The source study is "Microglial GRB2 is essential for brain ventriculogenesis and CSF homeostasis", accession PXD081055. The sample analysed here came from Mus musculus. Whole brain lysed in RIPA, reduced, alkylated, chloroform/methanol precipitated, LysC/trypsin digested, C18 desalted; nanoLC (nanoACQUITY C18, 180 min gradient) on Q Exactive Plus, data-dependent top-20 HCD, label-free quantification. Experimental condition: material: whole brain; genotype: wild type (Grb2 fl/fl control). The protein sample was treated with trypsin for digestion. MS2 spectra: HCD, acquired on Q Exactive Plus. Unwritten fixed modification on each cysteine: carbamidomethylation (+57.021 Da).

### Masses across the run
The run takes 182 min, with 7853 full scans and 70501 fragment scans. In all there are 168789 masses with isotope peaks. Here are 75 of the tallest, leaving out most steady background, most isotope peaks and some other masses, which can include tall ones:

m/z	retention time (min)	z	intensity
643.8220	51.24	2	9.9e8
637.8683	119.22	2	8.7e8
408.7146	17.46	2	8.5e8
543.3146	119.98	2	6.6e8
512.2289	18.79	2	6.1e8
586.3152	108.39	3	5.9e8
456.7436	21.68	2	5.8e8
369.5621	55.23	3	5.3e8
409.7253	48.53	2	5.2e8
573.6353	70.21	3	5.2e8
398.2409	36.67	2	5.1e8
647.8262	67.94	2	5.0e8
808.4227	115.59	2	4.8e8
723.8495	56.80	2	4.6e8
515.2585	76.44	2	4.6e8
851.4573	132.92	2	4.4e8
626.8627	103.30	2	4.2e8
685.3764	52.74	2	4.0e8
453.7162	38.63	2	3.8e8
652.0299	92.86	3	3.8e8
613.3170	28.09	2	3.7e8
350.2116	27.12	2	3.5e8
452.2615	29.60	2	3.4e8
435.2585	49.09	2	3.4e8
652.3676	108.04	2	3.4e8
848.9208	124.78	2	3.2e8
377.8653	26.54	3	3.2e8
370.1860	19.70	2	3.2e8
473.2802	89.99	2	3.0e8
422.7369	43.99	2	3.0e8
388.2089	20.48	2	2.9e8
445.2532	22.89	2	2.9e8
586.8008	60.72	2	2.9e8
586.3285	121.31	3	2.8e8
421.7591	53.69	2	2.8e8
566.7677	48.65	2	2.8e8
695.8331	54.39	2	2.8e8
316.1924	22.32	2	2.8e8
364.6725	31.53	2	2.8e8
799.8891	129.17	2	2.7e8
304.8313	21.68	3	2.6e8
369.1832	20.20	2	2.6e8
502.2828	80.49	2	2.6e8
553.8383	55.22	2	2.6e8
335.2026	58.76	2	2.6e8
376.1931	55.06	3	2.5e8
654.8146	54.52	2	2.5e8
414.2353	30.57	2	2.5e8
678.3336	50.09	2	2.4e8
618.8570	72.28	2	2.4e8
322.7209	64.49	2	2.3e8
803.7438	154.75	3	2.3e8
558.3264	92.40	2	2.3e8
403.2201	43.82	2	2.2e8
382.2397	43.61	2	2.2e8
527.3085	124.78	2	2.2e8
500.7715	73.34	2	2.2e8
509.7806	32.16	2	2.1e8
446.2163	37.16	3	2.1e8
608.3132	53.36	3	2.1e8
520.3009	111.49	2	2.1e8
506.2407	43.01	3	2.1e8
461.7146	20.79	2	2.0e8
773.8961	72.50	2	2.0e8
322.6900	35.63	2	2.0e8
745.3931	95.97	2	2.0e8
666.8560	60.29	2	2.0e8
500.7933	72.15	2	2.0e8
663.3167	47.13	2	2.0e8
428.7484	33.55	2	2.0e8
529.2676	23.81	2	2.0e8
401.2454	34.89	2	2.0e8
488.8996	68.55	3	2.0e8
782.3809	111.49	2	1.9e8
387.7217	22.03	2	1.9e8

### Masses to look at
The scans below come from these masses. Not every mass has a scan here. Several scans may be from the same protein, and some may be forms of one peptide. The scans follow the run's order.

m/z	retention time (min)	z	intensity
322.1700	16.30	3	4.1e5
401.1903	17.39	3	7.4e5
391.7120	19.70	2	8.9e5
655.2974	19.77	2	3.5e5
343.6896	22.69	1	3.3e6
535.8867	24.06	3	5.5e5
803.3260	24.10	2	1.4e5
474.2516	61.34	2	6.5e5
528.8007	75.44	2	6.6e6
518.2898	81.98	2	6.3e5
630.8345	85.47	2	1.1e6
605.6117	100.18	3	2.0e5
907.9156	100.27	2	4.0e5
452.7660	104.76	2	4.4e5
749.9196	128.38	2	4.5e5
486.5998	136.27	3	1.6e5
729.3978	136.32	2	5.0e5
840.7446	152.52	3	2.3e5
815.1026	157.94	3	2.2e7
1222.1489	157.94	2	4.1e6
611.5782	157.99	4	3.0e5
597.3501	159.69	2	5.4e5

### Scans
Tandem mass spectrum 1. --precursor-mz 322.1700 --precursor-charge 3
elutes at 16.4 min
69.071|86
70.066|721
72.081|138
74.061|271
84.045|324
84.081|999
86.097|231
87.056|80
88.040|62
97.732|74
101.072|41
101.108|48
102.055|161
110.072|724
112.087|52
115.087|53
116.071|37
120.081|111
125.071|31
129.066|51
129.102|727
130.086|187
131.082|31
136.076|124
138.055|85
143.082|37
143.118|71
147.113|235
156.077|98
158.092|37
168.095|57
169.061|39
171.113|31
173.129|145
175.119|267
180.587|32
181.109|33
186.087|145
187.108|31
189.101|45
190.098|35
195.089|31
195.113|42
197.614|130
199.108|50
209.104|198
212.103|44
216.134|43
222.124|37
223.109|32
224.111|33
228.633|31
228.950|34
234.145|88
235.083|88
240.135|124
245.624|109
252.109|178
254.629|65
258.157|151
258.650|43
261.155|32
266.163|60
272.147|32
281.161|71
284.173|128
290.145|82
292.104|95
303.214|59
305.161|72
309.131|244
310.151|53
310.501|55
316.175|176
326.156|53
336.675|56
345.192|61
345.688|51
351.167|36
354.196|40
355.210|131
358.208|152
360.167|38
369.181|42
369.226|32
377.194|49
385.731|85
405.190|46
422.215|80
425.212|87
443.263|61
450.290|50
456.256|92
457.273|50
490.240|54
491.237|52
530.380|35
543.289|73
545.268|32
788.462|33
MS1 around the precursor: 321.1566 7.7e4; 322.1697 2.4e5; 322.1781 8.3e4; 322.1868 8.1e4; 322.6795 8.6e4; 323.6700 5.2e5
First choice: NHGISTAHK (0.99)
From: Low molecular weight phosphotyrosine protein phosphatase (Acp1, Q561M1)
Ion assignments: 74.061 [y1(2+)], 84.081 [imm(K-17)], 86.097 [imm(L/I)], 87.056 [a1], 101.108 [imm(K)], 110.072 [imm(H)], 129.102 [y1-18], 130.086 [y1-17], 147.113 [y1], 224.111 [a2], 228.633 [y4(2+)], 235.083 [b2-17], 252.109 [b2], 266.163 [y2-18], 272.147 [y5(2+)], 284.173 [y2], 292.104 [b3-17], 309.131 [b3], 310.151 [int. TAH], 355.210 [y3], 405.190 [b4-17], 422.215 [b4], 456.256 [y4], 491.237 [b5-18], 543.289 [y5]

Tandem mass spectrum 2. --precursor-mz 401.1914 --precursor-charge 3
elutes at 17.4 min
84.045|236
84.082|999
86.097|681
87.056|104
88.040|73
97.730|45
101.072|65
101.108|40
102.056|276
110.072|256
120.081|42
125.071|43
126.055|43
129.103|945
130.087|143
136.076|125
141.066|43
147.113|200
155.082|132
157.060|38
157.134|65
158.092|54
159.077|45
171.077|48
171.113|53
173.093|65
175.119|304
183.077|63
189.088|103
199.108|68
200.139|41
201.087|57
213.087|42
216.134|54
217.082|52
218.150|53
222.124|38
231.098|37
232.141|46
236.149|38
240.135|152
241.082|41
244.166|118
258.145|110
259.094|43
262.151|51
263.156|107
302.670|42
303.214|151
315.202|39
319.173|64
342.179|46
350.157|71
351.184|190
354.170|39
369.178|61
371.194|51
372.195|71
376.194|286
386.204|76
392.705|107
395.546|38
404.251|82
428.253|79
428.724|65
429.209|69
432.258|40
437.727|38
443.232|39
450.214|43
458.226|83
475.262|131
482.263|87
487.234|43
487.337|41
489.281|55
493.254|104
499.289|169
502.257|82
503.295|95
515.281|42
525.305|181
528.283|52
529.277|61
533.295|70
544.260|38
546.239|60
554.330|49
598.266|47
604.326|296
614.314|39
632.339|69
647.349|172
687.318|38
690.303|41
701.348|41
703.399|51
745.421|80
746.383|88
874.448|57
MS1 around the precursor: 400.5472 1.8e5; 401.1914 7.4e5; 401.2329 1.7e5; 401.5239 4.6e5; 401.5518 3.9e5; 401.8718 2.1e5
First choice: NSDTHGTLGSGR (0.99)
From: MAP/microtubule affinity-regulating kinase 4 (Mark4, Q8CIP4)
Ion assignments: 86.097 [imm(L/I)], 87.056 [a1], 88.040 [imm(D)], 110.072 [imm(H)], 158.092 [y1-17], 175.119 [y1], 232.141 [y2], 240.135 [int. LGS-18], 258.145 [int. LGS], 319.173 [y3], 376.194 [y4], 392.705 [y8(2+)], 443.232 [y9(2+)], 489.281 [y5], 544.260 [y11(2+)], 647.349 [y7]

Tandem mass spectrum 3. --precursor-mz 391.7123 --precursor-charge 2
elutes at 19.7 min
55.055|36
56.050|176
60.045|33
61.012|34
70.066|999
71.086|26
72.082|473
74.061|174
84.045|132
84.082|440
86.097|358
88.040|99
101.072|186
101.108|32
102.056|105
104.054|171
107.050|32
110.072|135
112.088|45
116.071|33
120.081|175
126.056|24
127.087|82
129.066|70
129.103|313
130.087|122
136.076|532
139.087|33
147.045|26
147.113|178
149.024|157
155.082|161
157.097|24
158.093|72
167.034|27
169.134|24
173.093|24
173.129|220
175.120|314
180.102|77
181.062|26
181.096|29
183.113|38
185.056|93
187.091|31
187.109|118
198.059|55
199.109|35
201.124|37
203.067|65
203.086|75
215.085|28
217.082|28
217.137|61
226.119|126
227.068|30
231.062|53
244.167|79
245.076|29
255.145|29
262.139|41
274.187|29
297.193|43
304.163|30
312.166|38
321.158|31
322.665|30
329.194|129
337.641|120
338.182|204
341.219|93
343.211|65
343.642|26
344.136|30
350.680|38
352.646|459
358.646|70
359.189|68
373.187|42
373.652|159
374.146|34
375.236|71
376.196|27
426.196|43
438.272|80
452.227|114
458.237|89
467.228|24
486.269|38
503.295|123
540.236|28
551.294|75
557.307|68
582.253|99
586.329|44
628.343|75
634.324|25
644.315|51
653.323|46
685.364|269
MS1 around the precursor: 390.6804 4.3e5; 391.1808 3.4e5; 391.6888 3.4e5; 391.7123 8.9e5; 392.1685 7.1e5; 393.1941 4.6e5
First choice: PGAVEGPR (0.99)
From: Calcium/calmodulin-dependent protein kinase type 1 (Camk1, Q91YS8)
Ion assignments: 70.066 [imm(P)], 72.082 [imm(V)], 84.045 [imm(E-18)], 102.056 [imm(E)], 112.088 [imm(R-17)], 127.087 [a2], 155.082 [b2], 158.093 [y1-17], 175.120 [y1], 226.119 [b3], 255.145 [y2-17], 312.166 [y3-17], 329.194 [y3], 458.237 [y4], 557.307 [y5], 628.343 [y6], 685.364 [y7]

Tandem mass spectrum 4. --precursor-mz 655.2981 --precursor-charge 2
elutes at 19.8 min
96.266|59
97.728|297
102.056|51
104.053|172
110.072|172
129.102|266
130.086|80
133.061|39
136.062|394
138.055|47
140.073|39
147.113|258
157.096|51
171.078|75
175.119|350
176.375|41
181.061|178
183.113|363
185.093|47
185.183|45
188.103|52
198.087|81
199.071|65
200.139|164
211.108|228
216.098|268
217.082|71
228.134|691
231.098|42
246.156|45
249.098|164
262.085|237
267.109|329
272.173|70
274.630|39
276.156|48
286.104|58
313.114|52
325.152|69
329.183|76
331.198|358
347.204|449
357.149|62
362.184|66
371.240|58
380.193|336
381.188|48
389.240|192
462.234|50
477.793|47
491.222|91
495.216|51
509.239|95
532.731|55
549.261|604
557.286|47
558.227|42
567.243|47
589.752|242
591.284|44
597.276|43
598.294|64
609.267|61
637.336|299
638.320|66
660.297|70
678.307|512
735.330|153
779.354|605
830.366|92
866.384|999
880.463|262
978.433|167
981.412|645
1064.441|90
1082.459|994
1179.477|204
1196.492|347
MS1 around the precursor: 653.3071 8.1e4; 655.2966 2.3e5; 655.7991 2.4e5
First choice: INTDSTESDTAR (0.99)
From: Cytosolic carboxypeptidase 1 (Agtpbp1, Q641K1)
Ion assignments: 102.056 [imm(E)], 175.119 [y1], 188.103 [int. NT-28], 198.087 [int. NT-18], 199.071 [int. TD-18], 200.139 [a2], 211.108 [b2-17], 216.098 [int. NT], 217.082 [int. TD], 228.134 [b2], 231.098 [int. TE], 246.156 [y2], 329.183 [b3], 347.204 [y3], 462.234 [y4], 532.731 [y10-18(2+)], 549.261 [y5], 589.752 [y11-18(2+)], 660.297 [y6-18], 678.307 [y6], 779.354 [y7], 866.384 [y8], 981.412 [y9], 1064.441 [b10], 1082.459 [y10], 1179.477 [y11-17], 1196.492 [y11]

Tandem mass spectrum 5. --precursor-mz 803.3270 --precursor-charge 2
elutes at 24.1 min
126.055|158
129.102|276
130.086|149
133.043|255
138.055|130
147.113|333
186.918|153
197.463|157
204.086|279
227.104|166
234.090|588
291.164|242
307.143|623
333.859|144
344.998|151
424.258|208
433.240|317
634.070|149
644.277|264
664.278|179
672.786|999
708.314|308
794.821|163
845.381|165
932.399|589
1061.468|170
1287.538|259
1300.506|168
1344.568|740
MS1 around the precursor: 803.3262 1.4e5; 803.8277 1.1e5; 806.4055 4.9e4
First choice: CTGPEESHCLQCK (0.99)
From: Protein disulfide isomerase Creld1 (Creld1, Q91XD7)
Ion assignments: 129.102 [y1-18], 130.086 [y1-17], 133.043 [a1], 147.113 [y1], 227.104 [int. PE], 234.090 [a2], 307.143 [y2], 644.277 [y10(2+)], 664.278 [y11-17(2+)], 672.786 [y11(2+)], 708.314 [y5], 794.821 [parent-17(2+)], 845.381 [y6], 932.399 [y7], 1287.538 [y10], 1344.568 [y11]

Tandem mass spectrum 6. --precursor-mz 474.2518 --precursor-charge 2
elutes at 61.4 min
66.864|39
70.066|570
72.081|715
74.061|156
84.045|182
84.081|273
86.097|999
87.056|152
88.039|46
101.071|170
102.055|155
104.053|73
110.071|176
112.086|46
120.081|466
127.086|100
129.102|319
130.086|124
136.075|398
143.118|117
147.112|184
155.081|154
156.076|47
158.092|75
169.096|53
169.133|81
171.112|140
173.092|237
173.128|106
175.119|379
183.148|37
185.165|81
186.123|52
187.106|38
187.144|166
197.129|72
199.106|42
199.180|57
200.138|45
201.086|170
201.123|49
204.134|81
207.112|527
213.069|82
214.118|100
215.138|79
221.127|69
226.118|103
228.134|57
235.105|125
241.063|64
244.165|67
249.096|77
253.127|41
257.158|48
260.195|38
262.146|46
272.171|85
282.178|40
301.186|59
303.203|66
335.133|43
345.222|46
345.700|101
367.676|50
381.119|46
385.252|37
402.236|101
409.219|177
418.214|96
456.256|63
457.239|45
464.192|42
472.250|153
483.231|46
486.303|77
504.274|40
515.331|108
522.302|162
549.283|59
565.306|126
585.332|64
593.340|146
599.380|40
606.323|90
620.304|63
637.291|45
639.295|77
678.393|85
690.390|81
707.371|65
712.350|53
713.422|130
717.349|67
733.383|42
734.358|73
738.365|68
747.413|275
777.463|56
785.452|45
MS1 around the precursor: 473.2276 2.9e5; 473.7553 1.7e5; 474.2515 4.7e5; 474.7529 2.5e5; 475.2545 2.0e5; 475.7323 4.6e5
First choice: AEGPALFSR (0.99)
From: Receptor-type tyrosine-protein phosphatase-like N (Ptprn, Q60673)
Ion assignments: 70.066 [imm(P)], 84.045 [imm(E-18)], 86.097 [imm(L/I)], 102.055 [imm(E)], 112.086 [imm(R-17)], 120.081 [imm(F)], 158.092 [y1-17], 173.092 [a2], 175.119 [y1], 201.086 [b2], 226.118 [int. GPA], 345.700 [y6(2+)], 409.219 [y3], 522.302 [y4], 593.340 [y5], 690.390 [y6], 747.413 [y7]

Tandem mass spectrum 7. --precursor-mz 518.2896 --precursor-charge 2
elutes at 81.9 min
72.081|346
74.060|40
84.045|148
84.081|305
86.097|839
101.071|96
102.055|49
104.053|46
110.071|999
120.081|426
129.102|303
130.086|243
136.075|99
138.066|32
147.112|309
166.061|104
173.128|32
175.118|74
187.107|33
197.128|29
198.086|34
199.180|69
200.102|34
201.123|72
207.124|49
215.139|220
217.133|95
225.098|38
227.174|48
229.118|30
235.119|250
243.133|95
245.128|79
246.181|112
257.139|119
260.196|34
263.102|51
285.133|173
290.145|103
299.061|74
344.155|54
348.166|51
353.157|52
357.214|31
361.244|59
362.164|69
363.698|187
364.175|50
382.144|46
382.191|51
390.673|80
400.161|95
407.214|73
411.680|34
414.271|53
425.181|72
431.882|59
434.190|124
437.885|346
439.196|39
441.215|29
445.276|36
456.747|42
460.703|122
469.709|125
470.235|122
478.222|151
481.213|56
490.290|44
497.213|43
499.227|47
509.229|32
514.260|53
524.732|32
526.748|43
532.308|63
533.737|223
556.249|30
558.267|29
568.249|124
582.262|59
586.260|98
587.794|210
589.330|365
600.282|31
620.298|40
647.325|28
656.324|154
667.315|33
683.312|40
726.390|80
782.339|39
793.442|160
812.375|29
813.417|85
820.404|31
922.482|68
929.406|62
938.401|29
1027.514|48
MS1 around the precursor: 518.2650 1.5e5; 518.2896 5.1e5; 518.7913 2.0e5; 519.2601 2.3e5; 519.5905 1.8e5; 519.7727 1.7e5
First choice: IEGFVETLK (0.99)
From: Translation initiation factor eIF2B subunit beta (Eif2b2, Q99LD9)
Ion assignments: 72.081 [imm(V)], 74.060 [imm(T)], 84.045 [imm(E-18)], 84.081 [imm(K-17)], 86.097 [imm(L/I)], 102.055 [imm(E)], 120.081 [imm(F)], 129.102 [y1-18], 130.086 [y1-17], 147.112 [y1], 215.139 [a2], 243.133 [b2], 260.196 [y2], 361.244 [y3], 490.290 [y4], 793.442 [y7], 922.482 [y8]

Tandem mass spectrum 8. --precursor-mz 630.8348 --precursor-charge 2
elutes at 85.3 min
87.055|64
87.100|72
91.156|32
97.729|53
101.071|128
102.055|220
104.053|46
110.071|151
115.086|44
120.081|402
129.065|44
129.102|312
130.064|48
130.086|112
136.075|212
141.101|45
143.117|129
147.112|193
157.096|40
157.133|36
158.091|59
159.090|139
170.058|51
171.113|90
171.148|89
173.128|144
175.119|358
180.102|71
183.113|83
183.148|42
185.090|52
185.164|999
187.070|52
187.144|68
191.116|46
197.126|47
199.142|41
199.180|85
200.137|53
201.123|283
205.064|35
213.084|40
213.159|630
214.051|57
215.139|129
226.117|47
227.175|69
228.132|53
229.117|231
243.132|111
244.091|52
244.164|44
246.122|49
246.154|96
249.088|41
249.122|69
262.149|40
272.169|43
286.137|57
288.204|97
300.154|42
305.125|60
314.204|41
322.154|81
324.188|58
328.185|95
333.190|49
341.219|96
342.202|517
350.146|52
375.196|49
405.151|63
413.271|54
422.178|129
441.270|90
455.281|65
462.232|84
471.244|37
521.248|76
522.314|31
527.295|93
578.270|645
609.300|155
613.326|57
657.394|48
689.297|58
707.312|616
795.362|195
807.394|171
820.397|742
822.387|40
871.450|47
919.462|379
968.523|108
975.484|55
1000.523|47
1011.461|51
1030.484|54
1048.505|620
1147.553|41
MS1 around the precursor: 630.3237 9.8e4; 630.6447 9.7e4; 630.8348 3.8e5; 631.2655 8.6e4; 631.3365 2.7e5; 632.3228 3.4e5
First choice: LVEVLEGVCSR (0.99)
From: Protein disulfide isomerase Creld1 (Creld1, Q91XD7)
Ion assignments: 102.055 [imm(E)], 129.102 [int. GV-28], 157.096 [int. GV], 158.091 [y1-17], 175.119 [y1], 185.164 [a2], 187.070 [int. EG], 201.123 [int. VE-28], 213.159 [b2], 215.139 [int. LE-28], 229.117 [int. VE], 243.132 [int. LE], 262.149 [y2], 286.137 [int. EGV], 300.154 [int. LEG], 314.204 [a3], 324.188 [b3-18], 328.185 [int. VEV], 342.202 [b3], 405.151 [y3-17], 422.178 [y3], 441.270 [b4], 471.244 [int. EVLE], 521.248 [y4], 578.270 [y5], 689.297 [y6-18], 707.312 [y6], 820.397 [y7], 919.462 [y8], 1048.505 [y9]

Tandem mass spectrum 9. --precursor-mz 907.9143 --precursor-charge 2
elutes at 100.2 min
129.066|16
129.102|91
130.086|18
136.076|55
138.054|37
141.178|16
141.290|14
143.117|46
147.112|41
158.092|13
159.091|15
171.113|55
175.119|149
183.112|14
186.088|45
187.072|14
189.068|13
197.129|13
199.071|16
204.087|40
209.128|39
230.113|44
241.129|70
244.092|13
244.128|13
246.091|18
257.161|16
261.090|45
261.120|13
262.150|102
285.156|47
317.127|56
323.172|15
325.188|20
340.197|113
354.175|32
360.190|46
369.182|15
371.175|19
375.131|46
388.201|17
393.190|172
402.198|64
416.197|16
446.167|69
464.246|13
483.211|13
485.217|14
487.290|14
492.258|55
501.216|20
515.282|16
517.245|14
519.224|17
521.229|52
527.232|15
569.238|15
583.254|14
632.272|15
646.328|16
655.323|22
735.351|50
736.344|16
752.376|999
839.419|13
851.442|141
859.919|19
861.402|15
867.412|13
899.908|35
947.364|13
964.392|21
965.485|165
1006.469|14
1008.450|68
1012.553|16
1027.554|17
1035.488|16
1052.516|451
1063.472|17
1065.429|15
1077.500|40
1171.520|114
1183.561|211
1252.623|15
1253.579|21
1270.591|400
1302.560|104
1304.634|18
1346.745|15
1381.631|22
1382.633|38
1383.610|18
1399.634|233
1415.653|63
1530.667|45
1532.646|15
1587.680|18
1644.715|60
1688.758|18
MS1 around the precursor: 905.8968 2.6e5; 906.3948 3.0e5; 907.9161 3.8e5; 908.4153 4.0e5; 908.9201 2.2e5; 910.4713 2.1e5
First choice: VAGGMESMSNVPYVMSR (0.99)
From: Acetyl-CoA acetyltransferase, mitochondrial (Acat1, Q8QZT1)
Ion assignments: 129.066 [int. AG], 136.076 [imm(Y)], 143.117 [a2], 158.092 [y1-17], 171.113 [b2], 175.119 [y1], 186.088 [int. AGG], 189.068 [int. GM], 197.129 [int. VP], 246.091 [int. GGM], 257.161 [a4], 261.090 [int. ME], 262.150 [y2], 285.156 [b4], 317.127 [int. AGGM], 360.190 [int. VPY], 375.131 [int. GGME], 388.201 [a5], 393.190 [y3], 416.197 [b5], 492.258 [y4], 527.232 [b6-18], 632.272 [b7], 655.323 [y5], 735.351 [y6-17], 752.376 [y6], 851.442 [y7], 947.364 [b10-17], 964.392 [b10], 965.485 [y8], 1035.488 [y9-17], 1052.516 [y9], 1183.561 [y10], 1253.579 [y11-17], 1270.591 [y11], 1381.631 [y12-18], 1399.634 [y12], 1530.667 [y13], 1587.680 [y14], 1644.715 [y15]

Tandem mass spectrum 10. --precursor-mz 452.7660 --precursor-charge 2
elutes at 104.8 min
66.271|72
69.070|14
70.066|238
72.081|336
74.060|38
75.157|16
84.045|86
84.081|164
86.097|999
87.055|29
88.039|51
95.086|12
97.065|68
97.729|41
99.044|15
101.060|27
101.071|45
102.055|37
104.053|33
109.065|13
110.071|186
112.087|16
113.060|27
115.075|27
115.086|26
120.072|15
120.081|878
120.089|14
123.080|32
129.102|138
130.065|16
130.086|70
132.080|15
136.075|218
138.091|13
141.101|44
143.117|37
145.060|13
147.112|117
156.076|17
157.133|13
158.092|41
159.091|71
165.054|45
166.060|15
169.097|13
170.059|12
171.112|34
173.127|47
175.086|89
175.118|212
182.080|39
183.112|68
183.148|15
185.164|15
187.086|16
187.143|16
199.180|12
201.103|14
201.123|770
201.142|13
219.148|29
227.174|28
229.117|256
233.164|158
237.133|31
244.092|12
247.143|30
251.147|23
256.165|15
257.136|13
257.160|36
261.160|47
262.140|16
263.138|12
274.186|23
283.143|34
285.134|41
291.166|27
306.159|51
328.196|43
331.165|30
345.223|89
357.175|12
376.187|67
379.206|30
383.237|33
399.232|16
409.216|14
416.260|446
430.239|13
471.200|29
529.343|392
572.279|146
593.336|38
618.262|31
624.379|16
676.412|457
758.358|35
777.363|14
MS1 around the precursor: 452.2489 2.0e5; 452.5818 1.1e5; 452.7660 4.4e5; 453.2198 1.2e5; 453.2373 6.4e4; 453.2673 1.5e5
First choice: DLFLAAVR (0.99)
From: Peroxisomal targeting signal 1 receptor (Pex5, O09012)
Ion assignments: 72.081 [imm(V)], 86.097 [imm(L/I)], 88.039 [a1], 112.087 [imm(R-17)], 120.081 [imm(F)], 143.117 [int. AV-28], 158.092 [y1-17], 171.112 [int. AV], 175.118 [y1], 201.123 [a2], 229.117 [b2], 233.164 [int. LF-28], 256.165 [int. LAA], 257.160 [y2-17], 261.160 [int. LF], 274.186 [y2], 328.196 [y3-17], 345.223 [y3], 376.187 [b3], 399.232 [y4-17], 416.260 [y4], 529.343 [y5], 676.412 [y6]

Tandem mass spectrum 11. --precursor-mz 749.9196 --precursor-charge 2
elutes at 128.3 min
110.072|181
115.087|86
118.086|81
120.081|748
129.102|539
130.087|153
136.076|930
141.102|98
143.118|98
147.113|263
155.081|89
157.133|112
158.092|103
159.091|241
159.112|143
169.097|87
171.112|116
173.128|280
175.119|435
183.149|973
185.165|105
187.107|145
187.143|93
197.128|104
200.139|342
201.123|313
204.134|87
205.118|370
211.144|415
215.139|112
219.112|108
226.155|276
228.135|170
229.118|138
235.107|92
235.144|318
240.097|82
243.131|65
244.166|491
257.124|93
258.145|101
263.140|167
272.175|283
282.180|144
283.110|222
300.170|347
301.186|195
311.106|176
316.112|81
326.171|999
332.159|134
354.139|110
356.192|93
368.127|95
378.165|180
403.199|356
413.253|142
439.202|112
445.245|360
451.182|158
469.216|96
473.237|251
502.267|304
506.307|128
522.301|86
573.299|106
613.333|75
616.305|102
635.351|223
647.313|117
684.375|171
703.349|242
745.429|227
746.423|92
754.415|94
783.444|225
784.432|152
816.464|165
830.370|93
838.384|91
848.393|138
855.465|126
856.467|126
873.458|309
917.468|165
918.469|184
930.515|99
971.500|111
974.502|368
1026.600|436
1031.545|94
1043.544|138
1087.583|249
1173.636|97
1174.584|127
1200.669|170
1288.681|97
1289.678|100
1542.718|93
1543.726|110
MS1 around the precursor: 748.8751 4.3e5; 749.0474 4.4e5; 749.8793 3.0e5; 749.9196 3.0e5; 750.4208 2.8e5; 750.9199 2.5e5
First choice: PIDFPLAPAYAVPK (0.99)
From: Acetyl-CoA acetyltransferase, mitochondrial (Acat1, Q8QZT1)
Ion assignments: 120.081 [imm(F)], 129.102 [y1-18], 130.087 [y1-17], 136.076 [imm(Y)], 147.113 [y1], 183.149 [a2], 211.144 [b2], 226.155 [y2-18], 244.166 [y2], 282.180 [int. PLA], 326.171 [b3], 332.159 [int. PAY], 403.199 [int. APAY], 445.245 [a4], 473.237 [b4], 502.267 [int. PAYAV], 613.333 [int. PLAPAY], 745.429 [y7], 754.415 [b7], 816.464 [y8], 1026.600 [y10], 1288.681 [y12], 1289.678 [y12 isotope]

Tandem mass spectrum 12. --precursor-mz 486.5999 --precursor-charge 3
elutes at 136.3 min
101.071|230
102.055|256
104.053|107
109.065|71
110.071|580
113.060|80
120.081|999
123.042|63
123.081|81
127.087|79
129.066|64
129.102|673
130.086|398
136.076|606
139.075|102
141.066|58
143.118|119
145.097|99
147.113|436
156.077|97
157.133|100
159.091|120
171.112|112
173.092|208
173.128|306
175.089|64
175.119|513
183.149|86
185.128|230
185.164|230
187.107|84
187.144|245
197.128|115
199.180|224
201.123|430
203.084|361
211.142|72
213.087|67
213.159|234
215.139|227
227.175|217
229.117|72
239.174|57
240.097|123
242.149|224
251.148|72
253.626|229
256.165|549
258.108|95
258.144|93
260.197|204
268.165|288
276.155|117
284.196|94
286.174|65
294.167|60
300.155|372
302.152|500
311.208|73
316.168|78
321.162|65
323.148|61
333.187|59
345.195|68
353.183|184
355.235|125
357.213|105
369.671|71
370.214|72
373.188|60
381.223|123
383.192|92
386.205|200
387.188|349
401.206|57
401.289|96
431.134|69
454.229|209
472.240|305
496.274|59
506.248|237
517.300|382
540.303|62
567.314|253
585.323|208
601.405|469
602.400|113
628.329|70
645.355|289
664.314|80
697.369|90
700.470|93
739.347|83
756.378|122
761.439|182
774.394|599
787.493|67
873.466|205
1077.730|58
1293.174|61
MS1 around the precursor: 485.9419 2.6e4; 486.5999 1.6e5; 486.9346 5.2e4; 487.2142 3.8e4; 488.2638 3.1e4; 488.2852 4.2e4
First choice: ATLADIVEQLQEK (0.99)
From: Spectrin beta chain (Sptbn4, Q8VIE5)
Ion assignments: 101.071 [imm(Q)], 102.055 [imm(E)], 129.102 [y1-18], 130.086 [y1-17], 145.097 [a2], 147.113 [y1], 173.092 [b2], 258.144 [y2-18], 268.165 [b3-18], 276.155 [y2], 286.174 [b3], 300.155 [int. LAD], 357.213 [b4], 386.205 [y3-18], 387.188 [y3-17], 401.206 [int. TLAD], 454.229 [b5-18], 472.240 [b5], 517.300 [y4], 567.314 [b6-18], 585.323 [b6], 628.329 [y5-17], 645.355 [y5], 774.394 [y6], 873.466 [y7]

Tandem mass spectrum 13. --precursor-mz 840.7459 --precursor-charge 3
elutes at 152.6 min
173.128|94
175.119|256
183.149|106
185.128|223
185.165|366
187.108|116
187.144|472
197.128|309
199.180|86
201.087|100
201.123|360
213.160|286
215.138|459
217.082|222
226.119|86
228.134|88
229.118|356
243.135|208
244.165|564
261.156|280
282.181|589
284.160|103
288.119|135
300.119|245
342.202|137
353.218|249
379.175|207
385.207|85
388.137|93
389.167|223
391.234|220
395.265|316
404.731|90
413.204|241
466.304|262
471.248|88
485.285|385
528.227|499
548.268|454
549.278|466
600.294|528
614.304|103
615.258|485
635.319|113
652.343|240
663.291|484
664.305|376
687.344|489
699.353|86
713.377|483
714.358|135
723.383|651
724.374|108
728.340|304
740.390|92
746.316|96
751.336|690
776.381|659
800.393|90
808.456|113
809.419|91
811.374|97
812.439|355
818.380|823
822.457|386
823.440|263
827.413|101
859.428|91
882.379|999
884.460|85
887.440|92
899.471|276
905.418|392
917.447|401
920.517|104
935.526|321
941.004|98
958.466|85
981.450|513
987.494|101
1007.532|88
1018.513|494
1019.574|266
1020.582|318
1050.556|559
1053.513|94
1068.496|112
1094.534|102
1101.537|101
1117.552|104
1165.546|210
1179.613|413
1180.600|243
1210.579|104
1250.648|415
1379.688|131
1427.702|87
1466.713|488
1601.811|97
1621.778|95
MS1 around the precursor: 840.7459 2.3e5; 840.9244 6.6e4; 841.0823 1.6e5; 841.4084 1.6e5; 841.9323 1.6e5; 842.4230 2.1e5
First choice: LVEEEIVSPSDLDLVMSDGLGM(+15.99)R (0.99)
From: Lambda-crystallin homolog (Cryl1, Q99KP3)
Ion assignments: 175.119 [y1], 185.165 [a2], 213.160 [b2], 228.134 [int. GLG], 284.160 [int. VSP], 300.119 [int. PSD], 342.202 [b3], 379.175 [y3], 388.137 [int. EEE], 413.204 [int. PSDL], 471.248 [b4], 485.285 [y5-64], 528.227 [int. PSDLD], 549.278 [y5], 600.294 [b5], 664.305 [y6], 687.344 [y7-64], 713.377 [b6], 751.336 [y7], 811.374 [y15(2+)], 812.439 [b7], 818.380 [y8-64], 882.379 [y8], 899.471 [b8], 917.447 [y9-64], 981.450 [y9], 1094.534 [y10], 1621.778 [y15]

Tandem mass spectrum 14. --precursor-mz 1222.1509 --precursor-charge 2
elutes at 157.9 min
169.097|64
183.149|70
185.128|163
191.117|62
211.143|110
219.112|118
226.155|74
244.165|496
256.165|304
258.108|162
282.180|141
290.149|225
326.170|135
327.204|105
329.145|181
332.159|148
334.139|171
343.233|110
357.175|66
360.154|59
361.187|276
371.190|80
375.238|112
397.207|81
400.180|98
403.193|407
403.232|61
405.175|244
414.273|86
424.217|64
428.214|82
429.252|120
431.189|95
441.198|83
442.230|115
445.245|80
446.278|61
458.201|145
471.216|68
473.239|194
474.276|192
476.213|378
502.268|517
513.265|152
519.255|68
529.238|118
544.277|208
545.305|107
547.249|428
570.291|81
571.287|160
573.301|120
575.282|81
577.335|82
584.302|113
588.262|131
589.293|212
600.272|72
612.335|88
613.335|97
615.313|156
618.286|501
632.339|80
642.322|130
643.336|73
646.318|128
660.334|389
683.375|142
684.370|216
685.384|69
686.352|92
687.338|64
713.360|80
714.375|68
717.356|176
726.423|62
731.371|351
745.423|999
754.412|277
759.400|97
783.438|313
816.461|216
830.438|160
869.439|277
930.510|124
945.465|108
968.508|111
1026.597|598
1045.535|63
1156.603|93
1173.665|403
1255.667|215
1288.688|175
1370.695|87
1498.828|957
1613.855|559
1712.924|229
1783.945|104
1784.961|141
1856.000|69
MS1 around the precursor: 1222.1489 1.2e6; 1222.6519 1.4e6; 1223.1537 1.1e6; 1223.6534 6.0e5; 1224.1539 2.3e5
Relative to scan 11, this peptide measures about 944.46 Da heavier. Shared peaks include scan 11's y2, y7, y8, y10 and y12.
First choice: IAAFADAAVDPIDFPLAPAYAVPK (0.99)
From: Acetyl-CoA acetyltransferase, mitochondrial (Acat1, Q8QZT1)
Ion assignments: 169.097 [int. AP], 183.149 [int. PI-28], 185.128 [b2], 191.117 [int. AF-28], 211.143 [int. PI], 219.112 [int. AF], 226.155 [y2-18], 244.165 [y2], 256.165 [b3], 258.108 [int. ADA], 282.180 [int. PLA], 290.149 [int. AAF], 326.170 [int. DPI], 329.145 [int. ADAA], 332.159 [int. PAY], 334.139 [int. FAD], 343.233 [y3], 357.175 [int. DAAV], 360.154 [int. DFP], 361.187 [int. AAFA], 375.238 [a4], 403.232 [b4], 405.175 [int. AFAD], 414.273 [y4], 429.252 [int. FPLA], 441.198 [int. DPID], 473.239 [int. PIDF], 502.268 [int. PAYAV], 570.291 [int. PIDFP], 571.287 [b6-18], 577.335 [y5], 589.293 [b6], 613.335 [int. PLAPAY], 632.339 [a7], 642.322 [b7-18], 660.334 [b7], 683.375 [int. PIDFPL], 713.360 [b8-18], 731.371 [b8], 745.423 [y7], 816.461 [y8], 830.438 [b9], 945.465 [b10], 1026.597 [y10], 1156.603 [y23-18(2+)], 1173.665 [y11], 1288.688 [y12], 1498.828 [y14], 1613.855 [y15], 1712.924 [y16], 1783.945 [y17], 1784.961 [y17 isotope]

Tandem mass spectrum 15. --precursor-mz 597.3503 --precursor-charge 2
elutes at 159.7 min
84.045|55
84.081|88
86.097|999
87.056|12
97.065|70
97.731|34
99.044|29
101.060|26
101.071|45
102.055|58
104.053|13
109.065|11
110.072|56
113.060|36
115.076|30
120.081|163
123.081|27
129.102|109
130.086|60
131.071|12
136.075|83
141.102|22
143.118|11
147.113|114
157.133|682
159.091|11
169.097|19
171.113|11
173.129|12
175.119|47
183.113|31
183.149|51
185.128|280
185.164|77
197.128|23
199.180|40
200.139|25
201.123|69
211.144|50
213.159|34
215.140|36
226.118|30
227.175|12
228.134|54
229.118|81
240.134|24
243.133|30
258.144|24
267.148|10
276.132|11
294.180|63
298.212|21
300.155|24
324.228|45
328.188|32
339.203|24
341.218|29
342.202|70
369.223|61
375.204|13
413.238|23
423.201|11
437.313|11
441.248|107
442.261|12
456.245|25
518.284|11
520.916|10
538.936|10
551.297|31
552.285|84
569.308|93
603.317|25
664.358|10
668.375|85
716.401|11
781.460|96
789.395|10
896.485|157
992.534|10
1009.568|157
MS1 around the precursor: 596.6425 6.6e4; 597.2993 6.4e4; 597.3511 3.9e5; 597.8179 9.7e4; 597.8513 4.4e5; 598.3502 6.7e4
First choice: AILDLVQFFK (0.99)
From: Glutamate receptor ionotropic, kainate 2 (Grik2, P39087)
Ion assignments: 84.045 [imm(Q-17)], 84.081 [imm(K-17)], 86.097 [imm(L/I)], 101.071 [imm(Q)], 120.081 [imm(F)], 129.102 [y1-18], 130.086 [y1-17], 147.113 [y1], 157.133 [a2], 185.128 [b2], 185.164 [int. LV-28], 199.180 [int. IL-28], 200.139 [int. VQ-28], 201.123 [int. LD-28], 213.159 [int. LV], 227.175 [int. IL], 228.134 [int. VQ], 229.118 [int. LD], 276.132 [int. QF], 294.180 [y2], 298.212 [b3], 328.188 [int. DLV], 341.218 [int. LVQ], 342.202 [int. ILD], 375.204 [int. VQF], 413.238 [b4], 423.201 [int. QFF], 441.248 [y3], 456.245 [int. DLVQ], 551.297 [y4-18], 552.285 [y4-17], 569.308 [y4], 668.375 [y5], 781.460 [y6], 896.485 [y7], 1009.568 [y8]

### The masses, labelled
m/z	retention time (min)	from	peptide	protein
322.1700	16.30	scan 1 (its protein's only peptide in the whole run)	NHGISTAHK	Acp1 (rests on one peptide)
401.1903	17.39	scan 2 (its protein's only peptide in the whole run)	NSDTHGTLGSGR	Mark4 (rests on one peptide)
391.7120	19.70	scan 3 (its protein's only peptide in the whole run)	PGAVEGPR	Camk1 (rests on one peptide)
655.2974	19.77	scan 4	INTDSTESDTAR	Agtpbp1
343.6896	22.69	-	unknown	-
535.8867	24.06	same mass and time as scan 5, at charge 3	CTGPEESHCLQCK	Creld1
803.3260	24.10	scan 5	CTGPEESHCLQCK	Creld1
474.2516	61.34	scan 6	AEGPALFSR	Ptprn
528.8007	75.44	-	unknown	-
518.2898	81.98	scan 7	IEGFVETLK	Eif2b2
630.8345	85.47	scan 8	LVEVLEGVCSR	Creld1
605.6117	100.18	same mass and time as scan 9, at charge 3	VAGGMESMSNVPYVMSR	Acat1
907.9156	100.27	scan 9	VAGGMESMSNVPYVMSR	Acat1
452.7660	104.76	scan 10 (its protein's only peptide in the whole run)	DLFLAAVR	Pex5 (rests on one peptide)
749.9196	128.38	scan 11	PIDFPLAPAYAVPK	Acat1
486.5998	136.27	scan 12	ATLADIVEQLQEK	Sptbn4
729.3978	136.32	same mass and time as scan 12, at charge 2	ATLADIVEQLQEK	Sptbn4
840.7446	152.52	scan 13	LVEEEIVSPSDLDLVMSDGLGM(+15.99)R	Cryl1
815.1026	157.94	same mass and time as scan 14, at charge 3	IAAFADAAVDPIDFPLAPAYAVPK	Acat1
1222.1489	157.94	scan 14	IAAFADAAVDPIDFPLAPAYAVPK	Acat1
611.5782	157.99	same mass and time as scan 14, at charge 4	IAAFADAAVDPIDFPLAPAYAVPK	Acat1
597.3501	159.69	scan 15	AILDLVQFFK	Grik2

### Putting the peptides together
- Scans 5 and 8: 2 peptides of Protein disulfide isomerase Creld1 (Creld1, Q91XD7). These scans cover residues 90-100 and 221-233 of its 420 residues.
- Scans 9, 11 and 14: 3 peptides of Acetyl-CoA acetyltransferase, mitochondrial (Acat1, Q8QZT1). These scans cover residues 146-162 and 309-332 of its 424 residues.